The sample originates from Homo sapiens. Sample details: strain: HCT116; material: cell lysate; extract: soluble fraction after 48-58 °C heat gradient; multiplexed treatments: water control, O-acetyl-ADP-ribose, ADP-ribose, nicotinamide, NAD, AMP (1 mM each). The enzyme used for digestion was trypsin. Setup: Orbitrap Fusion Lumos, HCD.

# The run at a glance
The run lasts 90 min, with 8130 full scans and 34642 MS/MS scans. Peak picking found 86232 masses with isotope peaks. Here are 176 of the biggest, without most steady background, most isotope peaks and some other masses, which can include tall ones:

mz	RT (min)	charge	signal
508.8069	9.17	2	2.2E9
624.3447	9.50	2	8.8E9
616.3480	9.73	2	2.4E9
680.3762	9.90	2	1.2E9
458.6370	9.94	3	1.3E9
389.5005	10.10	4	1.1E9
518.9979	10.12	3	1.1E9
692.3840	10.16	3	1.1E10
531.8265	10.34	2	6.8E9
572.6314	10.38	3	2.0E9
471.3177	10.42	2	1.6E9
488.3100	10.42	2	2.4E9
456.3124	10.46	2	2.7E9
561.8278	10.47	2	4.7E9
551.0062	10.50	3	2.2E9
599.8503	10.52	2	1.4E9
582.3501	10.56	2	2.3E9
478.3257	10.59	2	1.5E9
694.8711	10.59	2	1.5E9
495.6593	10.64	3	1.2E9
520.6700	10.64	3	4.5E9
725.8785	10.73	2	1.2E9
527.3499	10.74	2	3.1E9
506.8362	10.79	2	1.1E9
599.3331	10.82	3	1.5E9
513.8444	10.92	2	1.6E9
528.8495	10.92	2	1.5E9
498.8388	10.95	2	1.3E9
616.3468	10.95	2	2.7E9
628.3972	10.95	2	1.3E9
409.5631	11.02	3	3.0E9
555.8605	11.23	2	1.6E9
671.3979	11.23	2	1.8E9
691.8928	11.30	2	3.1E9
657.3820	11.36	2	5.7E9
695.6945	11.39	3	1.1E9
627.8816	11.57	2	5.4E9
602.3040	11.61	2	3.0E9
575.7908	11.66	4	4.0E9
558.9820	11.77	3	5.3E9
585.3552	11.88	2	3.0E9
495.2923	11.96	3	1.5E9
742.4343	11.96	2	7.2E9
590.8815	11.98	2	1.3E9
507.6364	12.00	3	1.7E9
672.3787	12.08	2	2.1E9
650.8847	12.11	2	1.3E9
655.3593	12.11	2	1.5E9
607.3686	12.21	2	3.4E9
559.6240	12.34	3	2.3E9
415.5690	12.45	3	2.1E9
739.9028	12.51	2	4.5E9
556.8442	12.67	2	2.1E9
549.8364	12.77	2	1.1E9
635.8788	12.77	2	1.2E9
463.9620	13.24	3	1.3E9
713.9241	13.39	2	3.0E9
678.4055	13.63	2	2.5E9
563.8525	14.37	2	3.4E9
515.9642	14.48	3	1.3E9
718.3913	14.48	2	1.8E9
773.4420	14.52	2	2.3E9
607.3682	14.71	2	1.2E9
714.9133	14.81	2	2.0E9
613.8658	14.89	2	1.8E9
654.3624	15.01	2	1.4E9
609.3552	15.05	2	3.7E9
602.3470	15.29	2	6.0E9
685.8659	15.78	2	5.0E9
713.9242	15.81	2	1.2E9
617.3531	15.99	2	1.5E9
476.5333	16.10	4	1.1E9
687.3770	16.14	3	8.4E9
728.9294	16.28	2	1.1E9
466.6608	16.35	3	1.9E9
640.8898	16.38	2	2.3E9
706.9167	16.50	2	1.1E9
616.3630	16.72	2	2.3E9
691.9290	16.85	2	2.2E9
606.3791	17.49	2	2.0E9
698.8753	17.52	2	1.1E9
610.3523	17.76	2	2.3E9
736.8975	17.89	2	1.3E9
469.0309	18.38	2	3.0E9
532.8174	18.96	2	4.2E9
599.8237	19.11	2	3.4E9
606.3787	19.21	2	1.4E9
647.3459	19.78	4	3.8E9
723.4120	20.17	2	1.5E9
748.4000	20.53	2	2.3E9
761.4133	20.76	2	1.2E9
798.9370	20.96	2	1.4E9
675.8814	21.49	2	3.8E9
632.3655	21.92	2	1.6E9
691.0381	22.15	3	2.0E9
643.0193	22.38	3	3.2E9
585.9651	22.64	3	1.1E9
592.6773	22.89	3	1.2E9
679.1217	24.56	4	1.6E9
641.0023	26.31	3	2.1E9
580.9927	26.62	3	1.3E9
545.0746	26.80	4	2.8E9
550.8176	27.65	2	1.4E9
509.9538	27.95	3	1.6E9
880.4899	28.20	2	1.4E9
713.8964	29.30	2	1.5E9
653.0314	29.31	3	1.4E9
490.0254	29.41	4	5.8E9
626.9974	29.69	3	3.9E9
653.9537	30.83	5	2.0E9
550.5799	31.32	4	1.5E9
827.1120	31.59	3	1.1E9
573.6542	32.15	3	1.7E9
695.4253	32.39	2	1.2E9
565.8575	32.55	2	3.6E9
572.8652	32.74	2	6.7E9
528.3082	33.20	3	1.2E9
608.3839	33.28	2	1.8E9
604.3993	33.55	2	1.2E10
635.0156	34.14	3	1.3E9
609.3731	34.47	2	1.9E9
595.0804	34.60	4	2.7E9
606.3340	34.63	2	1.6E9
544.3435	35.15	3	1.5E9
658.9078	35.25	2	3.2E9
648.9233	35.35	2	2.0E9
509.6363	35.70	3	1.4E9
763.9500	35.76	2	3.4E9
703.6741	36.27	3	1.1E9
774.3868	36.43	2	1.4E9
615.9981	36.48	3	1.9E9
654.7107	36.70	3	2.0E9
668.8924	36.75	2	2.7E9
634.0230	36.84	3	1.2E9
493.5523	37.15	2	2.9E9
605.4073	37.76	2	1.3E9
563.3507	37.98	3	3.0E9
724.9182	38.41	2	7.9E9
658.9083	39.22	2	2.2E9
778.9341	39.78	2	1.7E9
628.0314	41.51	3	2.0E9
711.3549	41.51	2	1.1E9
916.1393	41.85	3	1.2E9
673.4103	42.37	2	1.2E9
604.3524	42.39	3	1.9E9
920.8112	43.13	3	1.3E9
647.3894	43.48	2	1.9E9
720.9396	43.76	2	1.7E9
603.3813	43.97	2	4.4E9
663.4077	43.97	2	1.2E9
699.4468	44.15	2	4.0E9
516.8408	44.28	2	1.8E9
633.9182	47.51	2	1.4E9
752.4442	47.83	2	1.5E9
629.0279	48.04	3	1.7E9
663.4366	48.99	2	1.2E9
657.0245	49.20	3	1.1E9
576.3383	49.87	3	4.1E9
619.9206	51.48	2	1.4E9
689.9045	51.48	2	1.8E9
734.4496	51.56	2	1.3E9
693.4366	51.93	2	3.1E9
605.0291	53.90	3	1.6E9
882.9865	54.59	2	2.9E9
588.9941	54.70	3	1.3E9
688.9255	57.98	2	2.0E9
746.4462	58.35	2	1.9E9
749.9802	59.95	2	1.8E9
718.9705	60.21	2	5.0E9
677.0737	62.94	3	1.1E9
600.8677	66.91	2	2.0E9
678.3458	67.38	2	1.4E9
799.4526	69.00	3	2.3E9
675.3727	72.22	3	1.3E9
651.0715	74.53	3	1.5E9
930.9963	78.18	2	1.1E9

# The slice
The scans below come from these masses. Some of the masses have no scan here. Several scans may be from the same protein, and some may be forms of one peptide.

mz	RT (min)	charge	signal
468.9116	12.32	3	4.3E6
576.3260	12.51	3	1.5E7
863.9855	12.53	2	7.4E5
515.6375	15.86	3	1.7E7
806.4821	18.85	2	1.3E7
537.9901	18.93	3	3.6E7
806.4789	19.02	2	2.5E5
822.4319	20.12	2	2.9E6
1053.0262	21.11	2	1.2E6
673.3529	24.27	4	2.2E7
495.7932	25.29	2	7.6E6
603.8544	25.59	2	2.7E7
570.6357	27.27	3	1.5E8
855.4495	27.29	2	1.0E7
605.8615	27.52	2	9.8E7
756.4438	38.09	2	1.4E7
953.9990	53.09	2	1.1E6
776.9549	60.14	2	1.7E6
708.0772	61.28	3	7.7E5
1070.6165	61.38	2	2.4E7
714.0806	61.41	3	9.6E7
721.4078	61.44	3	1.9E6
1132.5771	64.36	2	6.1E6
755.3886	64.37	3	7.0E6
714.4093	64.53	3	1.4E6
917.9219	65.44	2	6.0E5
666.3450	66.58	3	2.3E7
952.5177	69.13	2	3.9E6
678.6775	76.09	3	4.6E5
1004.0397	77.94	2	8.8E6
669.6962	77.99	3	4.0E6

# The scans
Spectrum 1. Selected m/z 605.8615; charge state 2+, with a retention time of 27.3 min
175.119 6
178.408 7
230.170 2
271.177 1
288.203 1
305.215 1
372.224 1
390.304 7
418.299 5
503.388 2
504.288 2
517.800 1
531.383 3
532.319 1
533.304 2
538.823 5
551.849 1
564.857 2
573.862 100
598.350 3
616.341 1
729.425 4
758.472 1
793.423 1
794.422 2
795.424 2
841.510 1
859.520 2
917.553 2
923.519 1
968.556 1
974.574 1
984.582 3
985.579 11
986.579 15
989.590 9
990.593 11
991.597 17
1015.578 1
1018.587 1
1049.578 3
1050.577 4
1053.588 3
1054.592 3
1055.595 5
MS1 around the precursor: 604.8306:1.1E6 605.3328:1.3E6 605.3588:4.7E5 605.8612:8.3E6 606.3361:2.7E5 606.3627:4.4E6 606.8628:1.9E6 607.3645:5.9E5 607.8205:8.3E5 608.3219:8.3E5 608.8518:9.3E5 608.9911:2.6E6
Peak annotations:
573.862,parent-CH4SO++
390.304,a1+
175.119,y1+
418.299,b1+
729.425,y7-CH4SO+
531.383,b2+
503.388,a2+
859.520,b6-CH4SO+
533.304,y5+
616.341,y6-CH4SO+
372.224,y3-NH3+
305.215,tag ion
271.177,y2-NH3+
1018.587,b7-H2O+
758.472,b5-CH4SO+
288.203,y2+
923.519,b6+
793.423,y7+
First choice: (+304.21)-ILM(+15.99)GSTLR, probability 0.90
Source protein: cAMP-dependent protein kinase type I-alpha regulatory subunit (PRKAR1A, P10644) (or a close relative)

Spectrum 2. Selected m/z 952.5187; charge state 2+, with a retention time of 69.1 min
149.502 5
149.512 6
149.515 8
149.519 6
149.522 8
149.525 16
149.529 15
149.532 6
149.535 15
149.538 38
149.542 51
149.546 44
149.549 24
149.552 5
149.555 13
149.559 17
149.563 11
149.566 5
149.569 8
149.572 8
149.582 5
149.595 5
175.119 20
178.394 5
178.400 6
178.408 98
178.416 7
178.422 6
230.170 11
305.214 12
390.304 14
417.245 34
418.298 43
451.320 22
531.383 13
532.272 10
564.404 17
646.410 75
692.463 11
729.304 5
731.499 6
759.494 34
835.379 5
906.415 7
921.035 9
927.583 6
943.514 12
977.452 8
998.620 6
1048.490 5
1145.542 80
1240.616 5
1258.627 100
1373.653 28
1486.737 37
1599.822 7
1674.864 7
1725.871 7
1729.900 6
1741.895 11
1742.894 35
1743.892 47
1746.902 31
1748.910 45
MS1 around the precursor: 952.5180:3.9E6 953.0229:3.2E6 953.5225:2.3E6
Peak annotations:
1258.627,y12+
1145.542,y11+
646.410,b3+
418.298,b1+
1486.737,y14+
759.494,b4+
417.245,y3+
1373.653,y13+
175.119,y1+
390.304,a1+
531.383,b2+
305.214,tag ion
943.514,parent-H2O++
532.272,y4+
977.452,y9+
906.415,y8+
731.499,a4+
998.620,b7+
927.583,b6+
835.379,y7+
1048.490,y10+
1240.616,y12-H2O+
First choice: (+304.21)-LLDLPAAASSEDIER, probability 0.99
Source protein: Galanin peptides (GAL, P22466)

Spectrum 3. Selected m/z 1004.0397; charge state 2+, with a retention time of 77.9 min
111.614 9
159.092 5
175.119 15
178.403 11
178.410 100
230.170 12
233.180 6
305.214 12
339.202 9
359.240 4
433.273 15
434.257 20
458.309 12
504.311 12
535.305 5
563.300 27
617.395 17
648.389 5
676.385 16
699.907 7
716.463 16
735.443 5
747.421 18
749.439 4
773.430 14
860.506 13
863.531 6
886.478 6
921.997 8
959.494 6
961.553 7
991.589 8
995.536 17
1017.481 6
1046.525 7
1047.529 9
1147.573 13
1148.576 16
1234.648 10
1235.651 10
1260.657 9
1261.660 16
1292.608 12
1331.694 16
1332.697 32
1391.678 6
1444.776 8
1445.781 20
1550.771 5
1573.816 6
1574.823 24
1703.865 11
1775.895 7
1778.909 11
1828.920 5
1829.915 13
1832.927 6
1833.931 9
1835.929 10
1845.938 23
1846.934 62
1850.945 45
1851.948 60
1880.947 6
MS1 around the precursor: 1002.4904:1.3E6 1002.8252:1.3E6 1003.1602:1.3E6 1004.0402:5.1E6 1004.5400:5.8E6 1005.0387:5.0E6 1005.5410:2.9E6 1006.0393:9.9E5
Peak annotations:
563.300,b2+
434.257,b1+
747.421,b4+
1148.576,y10+ iso1
676.385,b3+
1331.694,y12+
175.119,y1+
773.430,y6+
1147.573,y10+
860.506,b5+
305.214,tag ion
458.309,y4+
1235.651,b9+ iso1
1234.648,b9+
1260.657,y11+
1444.776,y13+
961.553,b6+
1046.525,y9+
1573.816,y14+
959.494,y8+
159.092,immonium W
648.389,a3+
535.305,a2+
359.240,y3+
First choice: (+304.21)-EEIALTSGEWEVLAR, probability 0.99
Source protein: Dipeptidyl peptidase 9 (DPP9, Q86TI2)

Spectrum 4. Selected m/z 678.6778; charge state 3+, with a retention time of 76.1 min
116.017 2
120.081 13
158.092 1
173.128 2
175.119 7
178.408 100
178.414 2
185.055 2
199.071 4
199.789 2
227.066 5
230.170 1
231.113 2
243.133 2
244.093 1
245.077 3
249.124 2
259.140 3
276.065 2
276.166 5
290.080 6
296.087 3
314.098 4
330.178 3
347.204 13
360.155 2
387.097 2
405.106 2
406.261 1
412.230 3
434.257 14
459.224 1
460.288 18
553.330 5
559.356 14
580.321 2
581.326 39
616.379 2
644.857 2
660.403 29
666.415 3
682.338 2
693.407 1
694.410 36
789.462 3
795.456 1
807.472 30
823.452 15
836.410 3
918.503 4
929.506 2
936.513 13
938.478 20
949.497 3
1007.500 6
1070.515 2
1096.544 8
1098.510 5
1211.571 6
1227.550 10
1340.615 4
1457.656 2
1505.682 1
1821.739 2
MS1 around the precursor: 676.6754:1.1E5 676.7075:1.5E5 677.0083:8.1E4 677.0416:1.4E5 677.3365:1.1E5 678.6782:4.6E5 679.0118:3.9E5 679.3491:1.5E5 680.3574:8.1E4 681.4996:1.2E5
Peak annotations:
581.326,b2+
694.410,b3+
807.472,y7+
660.403,y6+
938.478,b5+
460.288,y4+
823.452,b4+
559.356,y5+
434.257,b1+
120.081,immonium F
936.513,y8+
347.204,y3+
1227.550,b7+
1096.544,y9+
175.119,y1+
1211.571,y10+
290.080,int C(+57.02)E
1098.510,b6+
227.066,int ED-H2O
276.166,y2+
553.330,a2+
918.503,y8-H2O+
1340.615,y11+
259.140,y2-NH3+
666.415,a3+
330.178,y3-NH3+
245.077,int ED
789.462,y7-H2O+
276.065,int DC(+57.02)
1457.656,b9-H2O+
405.106,int EDC(+57.02)
231.113,int FT-H2O
387.097,int EDC(+57.02)-H2O
1070.515,a6+
243.133,int IE
249.124,int FT
406.261,a1+
795.456,a4+
158.092,y1-NH3+
First choice: (+304.21)-EFIEDC(+57.02)EFTVLATR, probability 0.99
Source protein: Coatomer subunit gamma-1 (COPG1, Q9Y678)

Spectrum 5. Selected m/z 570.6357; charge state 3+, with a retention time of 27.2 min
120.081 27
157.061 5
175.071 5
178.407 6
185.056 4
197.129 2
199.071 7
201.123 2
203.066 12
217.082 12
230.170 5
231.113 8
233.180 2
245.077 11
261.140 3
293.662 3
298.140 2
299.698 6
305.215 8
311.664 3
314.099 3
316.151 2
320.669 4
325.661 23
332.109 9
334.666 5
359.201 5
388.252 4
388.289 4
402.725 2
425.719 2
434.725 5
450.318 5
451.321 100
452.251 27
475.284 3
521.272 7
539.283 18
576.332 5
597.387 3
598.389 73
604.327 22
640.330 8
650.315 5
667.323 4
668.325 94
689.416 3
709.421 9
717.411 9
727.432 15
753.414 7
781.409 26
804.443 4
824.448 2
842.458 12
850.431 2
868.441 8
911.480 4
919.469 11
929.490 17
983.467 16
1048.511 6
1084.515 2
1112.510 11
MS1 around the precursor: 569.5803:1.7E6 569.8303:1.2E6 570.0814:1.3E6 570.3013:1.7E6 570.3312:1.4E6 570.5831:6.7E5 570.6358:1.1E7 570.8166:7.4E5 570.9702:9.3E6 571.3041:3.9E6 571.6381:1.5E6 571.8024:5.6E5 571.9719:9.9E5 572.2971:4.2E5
Peak annotations:
451.321,y1+
668.325,b3+
598.389,y2+
452.251,b1+
120.081,immonium F
781.409,b4+
604.327,b3-CH4SO+
539.283,b2+
929.490,y5+
983.467,b6+
727.432,y3+
842.458,y4+
203.066,int SD
217.082,int SE
1112.510,b7+
245.077,int DE
919.469,b6-CH4SO+
709.421,y3-H2O+
332.109,int SDE
717.411,b4-CH4SO+
640.330,a3+
868.441,b5+
305.215,tag ion
521.272,b2-H2O+
199.071,int SE-H2O
753.414,a4+
1048.511,b7-CH4SO+
299.698,y2++
175.071,int SD-CO
650.315,b3-H2O+
185.056,int SD-H2O
911.480,y5-H2O+
804.443,b5-CH4SO+
314.099,int SDE-H2O
475.284,b2-CH4SO+
201.123,int IS
298.140,int ISD-H2O
316.151,int ISD
850.431,b5-H2O+
824.448,y4-H2O+
1084.515,a7+
First choice: (+304.21)-M(+15.99)SEISDEFK(+304.21), probability 0.99
Source protein: Coatomer subunit gamma-1 (COPG1, Q9Y678)

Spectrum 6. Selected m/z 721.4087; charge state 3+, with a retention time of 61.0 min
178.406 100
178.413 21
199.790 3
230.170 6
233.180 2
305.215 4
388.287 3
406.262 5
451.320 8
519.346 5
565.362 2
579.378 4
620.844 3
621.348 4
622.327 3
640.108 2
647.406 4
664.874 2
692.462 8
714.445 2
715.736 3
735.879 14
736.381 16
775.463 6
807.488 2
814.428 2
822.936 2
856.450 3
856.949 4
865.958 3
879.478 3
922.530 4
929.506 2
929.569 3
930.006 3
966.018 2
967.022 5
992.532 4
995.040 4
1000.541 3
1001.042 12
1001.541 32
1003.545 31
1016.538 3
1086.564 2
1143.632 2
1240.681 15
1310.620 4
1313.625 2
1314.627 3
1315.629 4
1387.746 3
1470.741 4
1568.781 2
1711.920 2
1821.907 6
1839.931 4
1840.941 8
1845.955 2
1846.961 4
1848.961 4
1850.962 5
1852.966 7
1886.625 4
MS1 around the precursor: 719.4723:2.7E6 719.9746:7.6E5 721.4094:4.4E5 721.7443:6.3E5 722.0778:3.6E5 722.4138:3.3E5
Peak annotations:
1240.681,y9+
692.462,y3+
451.320,y1+
775.463,b4+
406.262,b1+
519.346,b2+
579.378,y2+
305.215,tag ion
647.406,b3+
922.530,b5+
621.348,y9++ iso1
1470.741,b11+
1387.746,y10+
715.736,parent-NH3+++
620.844,y9++
1143.632,y8+
First choice: (+304.21)-TLQQFPGGSIDLQK(+304.21) with a sodium ion in place of a proton (+21.982 Da) (unlocalised), probability 0.90
Source protein: Ethylmalonyl-CoA decarboxylase (ECHDC1, Q9NTX5)

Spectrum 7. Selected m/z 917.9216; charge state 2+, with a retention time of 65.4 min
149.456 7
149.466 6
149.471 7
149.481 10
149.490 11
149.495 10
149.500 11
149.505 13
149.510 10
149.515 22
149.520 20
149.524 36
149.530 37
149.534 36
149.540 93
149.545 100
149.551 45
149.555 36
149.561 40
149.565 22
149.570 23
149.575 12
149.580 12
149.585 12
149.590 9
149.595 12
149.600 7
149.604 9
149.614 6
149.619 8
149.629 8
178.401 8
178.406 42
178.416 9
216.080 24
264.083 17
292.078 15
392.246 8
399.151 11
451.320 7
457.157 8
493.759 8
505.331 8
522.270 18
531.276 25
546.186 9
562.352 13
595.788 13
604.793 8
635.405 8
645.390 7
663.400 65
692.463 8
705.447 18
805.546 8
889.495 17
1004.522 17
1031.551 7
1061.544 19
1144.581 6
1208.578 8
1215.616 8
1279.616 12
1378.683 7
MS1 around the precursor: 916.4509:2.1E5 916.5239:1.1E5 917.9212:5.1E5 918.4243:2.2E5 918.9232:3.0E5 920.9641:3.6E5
Peak annotations:
663.400,b4+
1061.544,b8+
1004.522,b7+
889.495,b6+
562.352,b3+
1279.616,b10+
505.331,b2+
392.246,b1+
1208.578,b9+
1215.616,b10-CH4SO+
457.157,y3+
635.405,a4+
1378.683,b11+
645.390,b4-H2O+
1144.581,b9-CH4SO+
First choice: (+304.21)-SLGTPEDGM(+15.99)AVC(+57.02)MF, probability 0.99
Source protein: Ethylmalonyl-CoA decarboxylase (ECHDC1, Q9NTX5)

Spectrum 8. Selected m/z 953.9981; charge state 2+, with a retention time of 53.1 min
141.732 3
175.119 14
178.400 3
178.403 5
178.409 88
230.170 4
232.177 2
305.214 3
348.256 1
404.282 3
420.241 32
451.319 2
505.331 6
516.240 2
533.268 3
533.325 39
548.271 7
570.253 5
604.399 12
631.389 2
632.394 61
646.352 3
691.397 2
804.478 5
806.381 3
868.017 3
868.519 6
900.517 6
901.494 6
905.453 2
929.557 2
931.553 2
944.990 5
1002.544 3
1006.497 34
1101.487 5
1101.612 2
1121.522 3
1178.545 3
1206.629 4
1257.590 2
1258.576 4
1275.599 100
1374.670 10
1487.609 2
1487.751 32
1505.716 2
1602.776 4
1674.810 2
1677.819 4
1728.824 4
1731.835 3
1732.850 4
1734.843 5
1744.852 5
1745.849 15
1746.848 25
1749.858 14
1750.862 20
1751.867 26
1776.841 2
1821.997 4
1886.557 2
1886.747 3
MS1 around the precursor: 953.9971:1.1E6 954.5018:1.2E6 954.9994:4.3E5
Peak annotations:
1275.599,y12+
632.394,b3+
533.325,b2+
1006.497,y9+
1487.751,y14+
420.241,b1+
175.119,y1+
604.399,a3+
1374.670,y13+
901.494,b6+
505.331,a2+
944.990,parent-H2O++
1258.576,y12-NH3+
533.268,y5+
1178.545,y11+
806.381,y7+
1002.544,b7+
646.352,y6+
305.214,tag ion
1121.522,y10+
1257.590,y12-H2O+
1101.612,b8+
905.453,y8+
516.240,y5-NH3+
First choice: (+304.21)-DLVPGDTVC(+57.02)LSVGDR, probability 0.99
Source protein: Calcium-transporting ATPase type 2C member 1 (ATP2C1, P98194)

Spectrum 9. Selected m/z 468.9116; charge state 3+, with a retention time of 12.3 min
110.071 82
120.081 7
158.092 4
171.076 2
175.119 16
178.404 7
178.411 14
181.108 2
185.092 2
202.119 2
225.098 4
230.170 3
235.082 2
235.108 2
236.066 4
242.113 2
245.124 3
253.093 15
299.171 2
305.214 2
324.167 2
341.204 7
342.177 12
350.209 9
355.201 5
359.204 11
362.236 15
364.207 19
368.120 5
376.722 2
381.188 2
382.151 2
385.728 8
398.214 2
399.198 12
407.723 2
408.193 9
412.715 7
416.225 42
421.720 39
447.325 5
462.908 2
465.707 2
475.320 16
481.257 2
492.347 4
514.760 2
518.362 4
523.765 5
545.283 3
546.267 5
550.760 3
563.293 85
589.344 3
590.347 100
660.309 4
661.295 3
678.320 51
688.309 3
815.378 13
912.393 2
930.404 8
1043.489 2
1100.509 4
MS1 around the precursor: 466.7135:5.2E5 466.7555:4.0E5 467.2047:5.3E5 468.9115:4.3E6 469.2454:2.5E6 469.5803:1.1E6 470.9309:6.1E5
Peak annotations:
590.347,b3+
563.293,y5+
110.071,immonium H
678.320,y6+
416.225,y4+
421.720,b5++
364.207,b4++
175.119,y1+
475.320,b2+
253.093,int DH
362.236,b1+
815.378,y7+
342.177,y3-NH3+
399.198,y4-NH3+
359.204,y3+
408.193,y7++
930.404,y8+
412.715,b5-H2O++
120.081,immonium F
546.267,y5-NH3+
447.325,a2+
523.765,b7++
368.120,int DHD
355.201,b4-H2O++
225.098,int DH-CO
158.092,y1-NH3+
660.309,y6-H2O+
661.295,y6-NH3+
545.283,y5-H2O+
245.124,y2-NH3+
465.707,y8++
462.908,parent-H2O+++
185.092,int PS
1043.489,y9+
514.760,b7-H2O++
242.113,int GPS
305.214,tag ion
398.214,y4-H2O+
912.393,y8-H2O+
First choice: (+304.21)-GLDHDFGPSR, probability 0.99
Source protein: Tight junction protein 2 (TJP2, Q9UDY2)

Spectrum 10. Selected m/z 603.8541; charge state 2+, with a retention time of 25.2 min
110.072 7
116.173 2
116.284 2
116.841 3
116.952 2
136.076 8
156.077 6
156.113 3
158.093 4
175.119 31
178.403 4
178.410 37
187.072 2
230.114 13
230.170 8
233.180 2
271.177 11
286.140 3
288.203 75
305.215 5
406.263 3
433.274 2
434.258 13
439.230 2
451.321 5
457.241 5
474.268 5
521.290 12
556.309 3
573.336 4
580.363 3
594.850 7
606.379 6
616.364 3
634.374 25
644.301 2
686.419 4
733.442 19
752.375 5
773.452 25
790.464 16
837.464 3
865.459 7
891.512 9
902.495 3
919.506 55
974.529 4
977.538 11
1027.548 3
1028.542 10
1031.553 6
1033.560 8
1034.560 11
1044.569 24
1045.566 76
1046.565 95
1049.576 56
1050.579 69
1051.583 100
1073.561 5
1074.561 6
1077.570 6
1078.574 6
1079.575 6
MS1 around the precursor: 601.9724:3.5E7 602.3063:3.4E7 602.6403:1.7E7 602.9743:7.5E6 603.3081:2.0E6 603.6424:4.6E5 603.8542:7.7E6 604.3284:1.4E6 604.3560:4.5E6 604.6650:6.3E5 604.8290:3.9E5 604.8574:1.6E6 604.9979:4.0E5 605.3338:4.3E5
Peak annotations:
288.203,y2+
919.506,b6+
175.119,y1+
634.374,b3+
773.452,y7+
733.442,b4+
790.464,b5+
434.258,b1+
521.290,b2+
271.177,y2-NH3+
891.512,a6+
594.850,parent-H2O++
606.379,a3+
474.268,y4+
457.241,y4-NH3+
305.215,tag ion
573.336,y5+
686.419,y6+
158.093,y1-NH3+
556.309,y5-NH3+
616.364,b3-H2O+
286.140,int VGE
406.263,a1+
First choice: (+304.21)-ESIVGEIR, probability 0.99
Source protein: Protein ITPRID2 (ITPRID2, P28290)

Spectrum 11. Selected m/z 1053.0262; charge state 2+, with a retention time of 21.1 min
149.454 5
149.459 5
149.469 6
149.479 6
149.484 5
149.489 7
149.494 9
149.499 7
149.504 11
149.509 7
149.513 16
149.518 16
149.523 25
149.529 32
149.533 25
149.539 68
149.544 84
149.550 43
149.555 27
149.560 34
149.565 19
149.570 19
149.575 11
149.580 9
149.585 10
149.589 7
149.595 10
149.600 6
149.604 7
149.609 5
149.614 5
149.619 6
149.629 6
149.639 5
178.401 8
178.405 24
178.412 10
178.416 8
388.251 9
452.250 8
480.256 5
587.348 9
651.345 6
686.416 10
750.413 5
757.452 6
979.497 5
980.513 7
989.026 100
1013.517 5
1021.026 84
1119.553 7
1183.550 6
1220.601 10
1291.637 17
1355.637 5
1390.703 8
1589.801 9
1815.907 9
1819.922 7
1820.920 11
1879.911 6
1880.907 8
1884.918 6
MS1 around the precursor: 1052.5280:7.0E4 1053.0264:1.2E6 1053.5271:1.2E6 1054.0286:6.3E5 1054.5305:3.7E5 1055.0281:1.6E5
Peak annotations:
1021.026,parent-CH4SO++
1291.637,y13-CH4SO+
686.416,b4-CH4SO+
1220.601,y12-CH4SO+
1589.801,y16-CH4SO+
587.348,b3-CH4SO+
452.250,b1+
1390.703,y14-CH4SO+
1119.553,y11-CH4SO+
651.345,b3+
757.452,b5-CH4SO+
1183.550,y11+
979.497,y9+
1355.637,y13+
750.413,b4+
480.256,y4+
First choice: (+304.21)-M(+15.99)AQVATGM(+15.99)GSNQITFGR, probability 0.90
Source protein: Epsin-2 (EPN2, O95208)

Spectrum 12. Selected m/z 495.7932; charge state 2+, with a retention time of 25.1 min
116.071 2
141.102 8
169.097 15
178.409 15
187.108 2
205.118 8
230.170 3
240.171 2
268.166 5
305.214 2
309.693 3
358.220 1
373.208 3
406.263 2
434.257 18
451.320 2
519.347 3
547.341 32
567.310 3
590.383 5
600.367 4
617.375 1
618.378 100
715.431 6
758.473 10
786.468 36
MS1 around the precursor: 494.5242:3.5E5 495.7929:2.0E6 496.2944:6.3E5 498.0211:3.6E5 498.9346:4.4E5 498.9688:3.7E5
Peak annotations:
618.378,b3+
786.468,b5+
547.341,b2+
434.257,b1+
169.097,int AP
758.473,a5+
141.102,int AP-CO
205.118,y2+
715.431,b4+
590.383,a3+
268.166,int PAV
600.367,b3-H2O+
519.347,a2+
373.208,y4+
305.214,tag ion
187.108,y2-H2O+
406.263,a1+
First choice: (+304.21)-ELAPAVS, probability 0.98
Source protein: Coatomer subunit gamma-1 (COPG1, Q9Y678) (or a close relative)

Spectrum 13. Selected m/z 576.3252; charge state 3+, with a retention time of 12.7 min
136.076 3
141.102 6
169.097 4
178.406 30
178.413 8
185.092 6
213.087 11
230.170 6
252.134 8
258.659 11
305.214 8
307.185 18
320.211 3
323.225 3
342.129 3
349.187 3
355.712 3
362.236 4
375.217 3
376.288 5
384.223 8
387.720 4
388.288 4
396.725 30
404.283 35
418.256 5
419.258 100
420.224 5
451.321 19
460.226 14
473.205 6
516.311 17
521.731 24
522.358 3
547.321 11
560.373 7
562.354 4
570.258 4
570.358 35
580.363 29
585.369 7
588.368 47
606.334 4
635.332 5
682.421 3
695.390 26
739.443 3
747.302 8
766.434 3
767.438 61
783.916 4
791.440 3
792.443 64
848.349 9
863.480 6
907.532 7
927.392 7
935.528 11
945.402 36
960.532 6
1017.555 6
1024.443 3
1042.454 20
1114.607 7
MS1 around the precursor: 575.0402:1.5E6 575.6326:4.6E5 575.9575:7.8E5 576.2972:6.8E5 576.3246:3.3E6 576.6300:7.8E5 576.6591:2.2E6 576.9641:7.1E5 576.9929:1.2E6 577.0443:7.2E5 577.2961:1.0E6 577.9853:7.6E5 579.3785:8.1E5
Peak annotations:
419.258,b2+
792.443,y4+
767.438,b6+
396.725,y4++
580.363,y2+
695.390,y3+
451.321,y1+
516.311,b3+
935.528,b8+
213.087,int PD
305.214,tag ion
252.134,int GPP
1114.607,y8+
907.532,a8+
1017.555,y7+
863.480,y5+
960.532,y6+
185.092,int PD-CO
141.102,int PA-CO
420.224,int PPGPA
562.354,y2-H2O+
169.097,int PA
362.236,b1+
606.334,y9++
387.720,y4-H2O++
349.187,int GPPP
342.129,int PDE
739.443,a6+
First choice: (+304.21)-GGPPPGPAPDEK(+304.21), probability 0.99
Source protein: Leukocyte receptor cluster member 1 (LENG1, Q96BZ8)

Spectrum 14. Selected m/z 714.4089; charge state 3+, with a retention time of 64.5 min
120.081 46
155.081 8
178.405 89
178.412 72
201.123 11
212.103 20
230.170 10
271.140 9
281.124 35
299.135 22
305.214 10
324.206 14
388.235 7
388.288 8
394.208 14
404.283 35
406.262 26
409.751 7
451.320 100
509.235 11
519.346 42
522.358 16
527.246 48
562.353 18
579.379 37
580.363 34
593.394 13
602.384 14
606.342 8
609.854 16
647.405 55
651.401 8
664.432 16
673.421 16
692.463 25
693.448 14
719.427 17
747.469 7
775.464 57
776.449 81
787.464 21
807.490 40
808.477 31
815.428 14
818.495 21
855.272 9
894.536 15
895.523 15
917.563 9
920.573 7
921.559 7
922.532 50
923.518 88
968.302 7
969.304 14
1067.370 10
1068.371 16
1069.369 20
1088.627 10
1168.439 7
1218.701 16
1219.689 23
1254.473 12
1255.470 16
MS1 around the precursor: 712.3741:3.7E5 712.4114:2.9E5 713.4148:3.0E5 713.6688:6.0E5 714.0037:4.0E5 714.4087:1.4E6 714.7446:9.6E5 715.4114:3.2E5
Compared with scan 6, the neutral mass is about 21.00 Da lighter. Recurring here: that scan's b1+, b2+, b3+, y1+, y2+ and y3+.
Peak annotations:
451.320,y1+
923.518,b5+
776.449,b4+
647.405,b3+
527.246,int PGGSID
120.081,immonium F
519.346,b2+
807.490,y4+
579.379,y2+
406.262,b1+
692.463,y3+
299.135,int PGGS
212.103,int PGG
562.353,y2-NH3+
609.854,y9++
1218.701,y9+
895.523,a5+
305.214,tag ion
920.573,y5+
First choice: (+304.21)-TLQQ(+0.98)FPGGSIDLQK(+304.21), probability 0.65; else (+304.21)-TLQQFPGGSIDLQK(+304.21) picked at isotope +1, probability 0.15
Deamidation and a 13C precursor both add about 1 Da.
Source protein: Ethylmalonyl-CoA decarboxylase (ECHDC1, Q9NTX5), if the peptide is right

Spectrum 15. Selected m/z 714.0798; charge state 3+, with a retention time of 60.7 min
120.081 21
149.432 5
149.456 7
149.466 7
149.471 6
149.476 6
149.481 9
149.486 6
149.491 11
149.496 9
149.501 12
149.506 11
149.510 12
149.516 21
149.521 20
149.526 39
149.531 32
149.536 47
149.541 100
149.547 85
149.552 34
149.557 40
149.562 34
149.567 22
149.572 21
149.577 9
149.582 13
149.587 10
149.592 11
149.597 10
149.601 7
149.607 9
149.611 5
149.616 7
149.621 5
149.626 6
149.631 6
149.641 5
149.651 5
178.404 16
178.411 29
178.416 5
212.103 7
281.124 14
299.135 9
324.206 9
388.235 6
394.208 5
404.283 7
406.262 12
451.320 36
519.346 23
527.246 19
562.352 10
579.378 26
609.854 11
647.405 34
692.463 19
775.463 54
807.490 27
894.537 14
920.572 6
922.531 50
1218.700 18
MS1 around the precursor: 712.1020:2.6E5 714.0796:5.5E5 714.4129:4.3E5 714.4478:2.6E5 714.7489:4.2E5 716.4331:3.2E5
Compared with scan 6, the neutral mass is about 21.99 Da lighter. The peaks in common include scan 6's b1+, b2+, b3+, b4+, b5+, y1+, y2+ and y3+. Shifted by that mass, divided by the ion's charge: scan 6's y9+ to 1218.700, y9++ to 609.854.
Peak annotations:
775.463,b4+
922.531,b5+
451.320,y1+
647.405,b3+
807.490,y4+
579.378,y2+
519.346,b2+
120.081,immonium F
692.463,y3+
527.246,int PGGSID
1218.700,y9+
894.537,a5+
406.262,b1+
609.854,y9++
562.352,y2-NH3+
299.135,int PGGS
212.103,int PGG
920.572,y5+
First choice: (+304.21)-TLQQFPGGSIDLQK(+304.21), probability 0.99
Source protein: Ethylmalonyl-CoA decarboxylase (ECHDC1, Q9NTX5)

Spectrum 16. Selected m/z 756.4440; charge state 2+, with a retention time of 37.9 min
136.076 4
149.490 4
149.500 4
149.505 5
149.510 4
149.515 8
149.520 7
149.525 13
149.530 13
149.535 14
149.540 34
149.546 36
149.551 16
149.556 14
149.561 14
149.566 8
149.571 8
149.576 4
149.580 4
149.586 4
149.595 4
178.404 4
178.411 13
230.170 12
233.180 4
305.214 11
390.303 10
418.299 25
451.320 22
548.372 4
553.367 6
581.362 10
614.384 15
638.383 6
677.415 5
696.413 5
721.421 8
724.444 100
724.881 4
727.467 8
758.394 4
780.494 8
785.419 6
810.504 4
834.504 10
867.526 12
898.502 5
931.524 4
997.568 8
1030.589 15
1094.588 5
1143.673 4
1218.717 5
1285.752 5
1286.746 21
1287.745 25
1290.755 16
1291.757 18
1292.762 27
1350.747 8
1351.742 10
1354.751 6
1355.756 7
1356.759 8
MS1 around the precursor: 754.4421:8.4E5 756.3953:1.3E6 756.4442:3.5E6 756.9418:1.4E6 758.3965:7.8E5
Peak annotations:
724.444,parent-CH4SO++
418.299,b1+
451.320,y1+
614.384,y2+
1030.589,y6-CH4SO+
867.526,y5-CH4SO+
305.214,tag ion
581.362,b2+
834.504,b5-CH4SO+
390.303,a1+
727.467,y3+
997.568,b6-CH4SO+
721.421,b4-CH4SO+
553.367,a2+
785.419,b4+
638.383,b3+
1094.588,y6+
898.502,b5+
810.504,y4-CH4SO+
136.076,immonium Y
931.524,y5+
First choice: (+304.21)-LYGM(+15.99)IYK(+304.21), probability 0.50; else (+304.21)-LYGM(+15.99)LYK(+304.21), probability 0.50
The sequence fits with Ile and with Leu.
Source protein: Dipeptidyl peptidase 9 (DPP9, Q86TI2) (or a close relative)

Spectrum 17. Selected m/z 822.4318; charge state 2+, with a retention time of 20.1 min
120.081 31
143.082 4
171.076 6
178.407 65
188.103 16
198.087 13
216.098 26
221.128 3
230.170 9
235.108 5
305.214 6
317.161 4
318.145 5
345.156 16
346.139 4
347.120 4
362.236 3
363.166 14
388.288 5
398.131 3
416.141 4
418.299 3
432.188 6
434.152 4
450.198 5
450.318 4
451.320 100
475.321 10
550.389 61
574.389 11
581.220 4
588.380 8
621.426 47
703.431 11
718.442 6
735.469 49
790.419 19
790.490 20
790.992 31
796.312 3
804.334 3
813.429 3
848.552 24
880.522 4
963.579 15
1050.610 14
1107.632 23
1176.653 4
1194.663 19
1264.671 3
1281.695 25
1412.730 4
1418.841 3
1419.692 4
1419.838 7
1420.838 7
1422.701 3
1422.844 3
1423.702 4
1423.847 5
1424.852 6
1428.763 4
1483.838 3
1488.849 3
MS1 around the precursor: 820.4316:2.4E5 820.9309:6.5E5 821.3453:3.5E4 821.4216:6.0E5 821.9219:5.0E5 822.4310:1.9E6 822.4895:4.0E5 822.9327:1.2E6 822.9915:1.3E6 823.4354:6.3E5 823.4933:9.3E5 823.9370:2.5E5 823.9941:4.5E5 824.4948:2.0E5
Peak annotations:
451.320,y1+
550.389,y2+
735.469,y4+
621.426,y3+
120.081,immonium F
216.098,b2+
1281.695,y10+
848.552,y5+
1107.632,y8+
1194.663,y9+
345.156,b3-H2O+
188.103,a2+
963.579,y6+
363.166,b3+
1050.610,y7+
198.087,b2-H2O+
718.442,y4-NH3+
305.214,tag ion
432.188,b4-H2O+
235.108,int FS
450.198,b4+
347.120,int SGSD
346.139,b3-NH3+
1176.653,y9-H2O+
1428.763,y11+
813.429,parent-H2O++
1264.671,y10-NH3+
796.312,b8+
First choice: NTFSSGSDLNAVK(+304.21), probability 0.99
Source protein: Ethylmalonyl-CoA decarboxylase (ECHDC1, Q9NTX5)

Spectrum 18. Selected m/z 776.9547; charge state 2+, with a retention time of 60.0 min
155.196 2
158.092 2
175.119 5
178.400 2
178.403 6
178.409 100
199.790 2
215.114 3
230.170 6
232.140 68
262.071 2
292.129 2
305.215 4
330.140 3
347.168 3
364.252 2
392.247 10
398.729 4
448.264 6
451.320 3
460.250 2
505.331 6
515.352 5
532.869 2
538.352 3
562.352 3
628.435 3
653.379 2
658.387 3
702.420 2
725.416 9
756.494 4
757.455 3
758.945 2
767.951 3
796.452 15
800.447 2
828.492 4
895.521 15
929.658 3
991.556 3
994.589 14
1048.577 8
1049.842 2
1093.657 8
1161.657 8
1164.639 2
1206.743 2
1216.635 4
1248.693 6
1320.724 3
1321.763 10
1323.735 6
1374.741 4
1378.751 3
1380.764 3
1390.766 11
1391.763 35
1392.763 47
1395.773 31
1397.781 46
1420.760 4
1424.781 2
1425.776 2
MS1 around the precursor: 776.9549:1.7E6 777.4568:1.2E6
Peak annotations:
232.140,y2+
895.521,b6+
796.452,b5+
994.589,b7+
392.247,b1+
1321.763,b10+
725.416,b4+
1093.657,b8+
1048.577,y10+
1161.657,y11+
505.331,b2+
175.119,y1+
305.215,tag ion
828.492,y8+
757.455,y7+
658.387,y6+
562.352,b3+
347.168,y3+
215.114,y2-NH3+
330.140,y3-NH3+
767.951,parent-H2O++
991.556,y9+
460.250,y4+
1206.743,b9+
158.092,y1-NH3+
364.252,a1+
292.129,int GYA
First choice: (+304.21)-SLGYAVVVIDGR, probability 0.99
Source protein: Dipeptidyl peptidase 9 (DPP9, Q86TI2)

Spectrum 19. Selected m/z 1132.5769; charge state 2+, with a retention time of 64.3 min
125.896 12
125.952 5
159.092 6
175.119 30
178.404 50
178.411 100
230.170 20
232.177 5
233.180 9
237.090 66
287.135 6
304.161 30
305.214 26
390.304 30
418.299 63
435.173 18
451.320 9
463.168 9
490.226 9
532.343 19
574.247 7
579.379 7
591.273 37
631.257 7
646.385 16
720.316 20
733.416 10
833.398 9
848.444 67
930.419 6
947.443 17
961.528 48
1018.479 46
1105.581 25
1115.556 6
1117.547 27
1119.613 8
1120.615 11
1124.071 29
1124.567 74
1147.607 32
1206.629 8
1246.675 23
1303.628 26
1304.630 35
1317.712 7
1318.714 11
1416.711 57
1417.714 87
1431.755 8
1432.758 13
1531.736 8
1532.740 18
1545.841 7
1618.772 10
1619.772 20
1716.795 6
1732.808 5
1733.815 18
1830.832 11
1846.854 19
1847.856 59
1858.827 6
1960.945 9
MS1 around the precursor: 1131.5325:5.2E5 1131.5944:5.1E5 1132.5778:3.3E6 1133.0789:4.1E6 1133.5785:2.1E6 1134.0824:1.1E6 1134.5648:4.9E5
Peak annotations:
1417.714,y12+ iso1
1124.567,parent-NH3++ iso1
848.444,b5+
418.299,b1+
1416.711,y12+
961.528,b6+
1018.479,y9+
591.273,y5+
1304.630,y11+ iso1
1147.607,b7+
175.119,y1+
304.161,y2+
390.304,a1+
1124.071,parent-NH3++
1117.547,y10+
305.214,tag ion
1303.628,y11+
1246.675,b8+
720.316,y6+
1846.854,y16+
532.343,b2+
947.443,y8+
646.385,b3+
1432.758,b10+ iso1
1120.615,a7+ iso1
1318.714,b9+ iso1
1618.772,y14+
733.416,b4+
490.226,y4+
833.398,y7+
1531.736,y13+
1119.613,a7+
1431.755,b10+
574.247,y5-NH3+
1317.712,b9+
159.092,immonium W
287.135,y2-NH3+
930.419,y8-NH3+
1732.808,y15+
First choice: (+304.21)-INNSDLWVANIETGEER, probability 0.99
Source protein: Dipeptidyl peptidase 9 (DPP9, Q86TI2)

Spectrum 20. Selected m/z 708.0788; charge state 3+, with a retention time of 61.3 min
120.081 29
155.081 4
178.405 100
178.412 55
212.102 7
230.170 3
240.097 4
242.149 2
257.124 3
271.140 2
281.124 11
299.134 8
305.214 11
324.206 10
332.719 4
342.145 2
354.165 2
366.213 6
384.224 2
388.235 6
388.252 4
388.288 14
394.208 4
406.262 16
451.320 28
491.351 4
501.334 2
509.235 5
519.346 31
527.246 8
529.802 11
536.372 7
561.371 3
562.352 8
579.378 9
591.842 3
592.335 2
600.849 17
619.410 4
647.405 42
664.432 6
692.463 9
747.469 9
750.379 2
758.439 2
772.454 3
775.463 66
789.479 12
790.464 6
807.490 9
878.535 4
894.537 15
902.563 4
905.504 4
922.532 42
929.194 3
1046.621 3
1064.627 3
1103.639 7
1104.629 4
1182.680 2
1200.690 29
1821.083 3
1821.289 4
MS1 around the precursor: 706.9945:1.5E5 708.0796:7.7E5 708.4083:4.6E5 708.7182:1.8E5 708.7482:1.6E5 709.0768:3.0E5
Peak annotations: -
First choice: unknown

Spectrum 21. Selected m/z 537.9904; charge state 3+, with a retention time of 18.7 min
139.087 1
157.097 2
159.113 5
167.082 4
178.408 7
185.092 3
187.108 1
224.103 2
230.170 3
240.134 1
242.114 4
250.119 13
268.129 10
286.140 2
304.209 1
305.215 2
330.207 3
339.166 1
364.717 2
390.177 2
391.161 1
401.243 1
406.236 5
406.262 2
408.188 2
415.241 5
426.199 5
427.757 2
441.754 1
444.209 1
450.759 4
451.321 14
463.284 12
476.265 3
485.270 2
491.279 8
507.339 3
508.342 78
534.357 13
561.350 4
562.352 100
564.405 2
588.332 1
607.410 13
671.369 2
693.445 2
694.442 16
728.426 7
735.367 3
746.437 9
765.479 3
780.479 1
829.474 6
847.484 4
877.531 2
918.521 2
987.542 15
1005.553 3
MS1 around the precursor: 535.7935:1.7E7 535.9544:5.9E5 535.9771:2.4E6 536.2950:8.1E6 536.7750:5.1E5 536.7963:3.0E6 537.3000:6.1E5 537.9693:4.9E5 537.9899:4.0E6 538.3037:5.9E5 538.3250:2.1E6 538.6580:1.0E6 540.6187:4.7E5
Peak annotations:
562.352,b3+
508.342,y2+
694.442,y4+
987.542,b8-H2O+
451.321,y1+
607.410,y3+
534.357,a3+
463.284,b2+
268.129,int PST-H2O
746.437,b5+
728.426,b5-H2O+
829.474,b6-H2O+
159.113,int SV-CO
167.082,int PS-H2O
847.484,b6+
765.479,y5+
1005.553,b8+
185.092,int PS
918.521,b7+
305.215,tag ion
157.097,int GV
406.262,b1+
286.140,int PST
187.108,int SV
444.209,int PSTAS
304.209,y3++
First choice: (+304.21)-TGVPSTASVGK(+304.21), probability 0.99
Source protein: Protein ITPRID2 (ITPRID2, P28290)
Probably mixed in: (+304.21)-GEPM(+15.99)PSELK(+304.21) (3+), giving b2+ 491.279, y2+ 564.405, b3+ 588.332, y3+ 693.445, b4+ 735.367, y4+ 780.479, y5+ 877.531

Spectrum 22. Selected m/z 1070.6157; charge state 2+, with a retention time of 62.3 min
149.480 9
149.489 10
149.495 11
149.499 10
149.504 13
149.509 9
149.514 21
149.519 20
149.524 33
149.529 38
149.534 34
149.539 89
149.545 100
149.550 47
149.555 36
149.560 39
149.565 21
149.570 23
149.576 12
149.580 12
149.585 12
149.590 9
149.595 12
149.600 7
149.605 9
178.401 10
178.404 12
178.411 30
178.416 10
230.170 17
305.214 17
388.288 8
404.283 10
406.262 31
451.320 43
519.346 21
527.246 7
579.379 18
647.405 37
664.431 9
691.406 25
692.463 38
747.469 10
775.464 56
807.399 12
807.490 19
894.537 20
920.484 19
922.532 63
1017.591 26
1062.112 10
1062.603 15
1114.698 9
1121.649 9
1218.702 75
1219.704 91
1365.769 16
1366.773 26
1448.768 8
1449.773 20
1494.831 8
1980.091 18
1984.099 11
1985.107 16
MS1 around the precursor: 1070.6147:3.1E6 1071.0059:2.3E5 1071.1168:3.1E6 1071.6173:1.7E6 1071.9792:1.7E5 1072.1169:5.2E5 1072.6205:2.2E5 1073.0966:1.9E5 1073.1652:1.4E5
The same neutral mass as scan 15, in a different charge state, but 2 min later. The peaks in common include that scan's b3+, b4+, b5+, y1+, y2+, y3+, y4+ and y9+.
Peak annotations:
1219.704,y9+ iso1
1218.702,y9+
922.532,b5+
775.464,b4+
451.320,y1+
692.463,y3+
647.405,b3+
406.262,b1+
1366.773,y10+ iso1
519.346,b2+
894.537,a5+
807.490,y4+
579.379,y2+
305.214,tag ion
1365.769,y10+
747.469,a4+
1062.112,parent-NH3++
1121.649,y8+
1448.768,b11+
527.246,int PGGSID
First choice: (+304.21)-TLQQFPGGSIDLQK(+304.21), probability 0.99
Source protein: Ethylmalonyl-CoA decarboxylase (ECHDC1, Q9NTX5)

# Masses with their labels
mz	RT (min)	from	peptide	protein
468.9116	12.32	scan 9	(+304.21)-GLDHDFGPSR	TJP2
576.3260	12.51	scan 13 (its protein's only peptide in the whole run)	(+304.21)-GGPPPGPAPDEK(+304.21)	LENG1 (rests on one peptide)
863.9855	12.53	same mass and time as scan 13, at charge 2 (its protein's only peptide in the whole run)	(+304.21)-GGPPPGPAPDEK(+304.21)	LENG1 (rests on one peptide)
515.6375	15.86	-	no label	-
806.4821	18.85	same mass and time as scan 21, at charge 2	(+304.21)-TGVPSTASVGK(+304.21)	ITPRID2
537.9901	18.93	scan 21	(+304.21)-TGVPSTASVGK(+304.21)	ITPRID2
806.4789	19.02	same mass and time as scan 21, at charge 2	(+304.21)-TGVPSTASVGK(+304.21)	ITPRID2
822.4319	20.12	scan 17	NTFSSGSDLNAVK(+304.21)	ECHDC1
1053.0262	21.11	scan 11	(+304.21)-M(+15.99)AQVATGM(+15.99)GSNQITFGR	EPN2
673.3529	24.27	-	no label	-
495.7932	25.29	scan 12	(+304.21)-ELAPAVS	COPG1 (or a close relative)
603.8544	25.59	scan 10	(+304.21)-ESIVGEIR	ITPRID2
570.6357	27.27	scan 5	(+304.21)-M(+15.99)SEISDEFK(+304.21)	COPG1
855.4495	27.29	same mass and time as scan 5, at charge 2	(+304.21)-M(+15.99)SEISDEFK(+304.21)	COPG1
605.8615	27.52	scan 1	(+304.21)-ILM(+15.99)GSTLR	PRKAR1A (or a close relative)
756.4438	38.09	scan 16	(+304.21)-LYGM(+15.99)IYK(+304.21) (I or L uncertain)	DPP9 (or a close relative)
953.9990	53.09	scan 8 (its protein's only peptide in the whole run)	(+304.21)-DLVPGDTVC(+57.02)LSVGDR	ATP2C1 (rests on one peptide)
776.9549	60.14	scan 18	(+304.21)-SLGYAVVVIDGR	DPP9
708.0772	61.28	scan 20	no label	-
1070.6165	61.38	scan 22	(+304.21)-TLQQFPGGSIDLQK(+304.21)	ECHDC1
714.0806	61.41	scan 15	(+304.21)-TLQQFPGGSIDLQK(+304.21)	ECHDC1
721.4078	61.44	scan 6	(+304.21)-TLQQFPGGSIDLQK(+304.21) with a sodium ion in place of a proton (+21.982 Da) (unlocalised)	ECHDC1
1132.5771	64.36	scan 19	(+304.21)-INNSDLWVANIETGEER	DPP9
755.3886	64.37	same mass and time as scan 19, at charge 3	(+304.21)-INNSDLWVANIETGEER	DPP9
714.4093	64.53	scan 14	(+304.21)-TLQQ(+0.98)FPGGSIDLQK(+304.21) (uncertain)	ECHDC1, if the peptide is right
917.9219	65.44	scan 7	(+304.21)-SLGTPEDGM(+15.99)AVC(+57.02)MF	ECHDC1
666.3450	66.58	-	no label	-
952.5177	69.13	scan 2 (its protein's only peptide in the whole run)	(+304.21)-LLDLPAAASSEDIER	GAL (rests on one peptide)
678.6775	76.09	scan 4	(+304.21)-EFIEDC(+57.02)EFTVLATR	COPG1
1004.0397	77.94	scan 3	(+304.21)-EEIALTSGEWEVLAR	DPP9
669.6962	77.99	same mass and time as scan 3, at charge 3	(+304.21)-EEIALTSGEWEVLAR	DPP9

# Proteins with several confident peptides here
- Scans 3, 16, 18 and 19: 4 peptides of Dipeptidyl peptidase 9 (DPP9, Q86TI2). These scans cover residues 204-220, 485-499, 621-627 and 669-680 of its 863 residues. 1 of the peptides could also come from a close relative.
- Scans 4, 5 and 12: 3 peptides of Coatomer subunit gamma-1 (COPG1, Q9Y678). These scans cover residues 284-290, 368-376 and 441-454 of its 874 residues. 1 of the peptides could also come from a close relative.
- Scans 6, 7, 15, 17 and 22: 3 peptides of Ethylmalonyl-CoA decarboxylase (ECHDC1, Q9NTX5). These scans cover residues 46-59 and 109-135 of its 307 residues. Scan 14 may belong here too.
- Scans 10 and 21: 2 peptides of Protein ITPRID2 (ITPRID2, P28290). These scans cover residues 1127-1137 and 1228-1235 of its 1259 residues.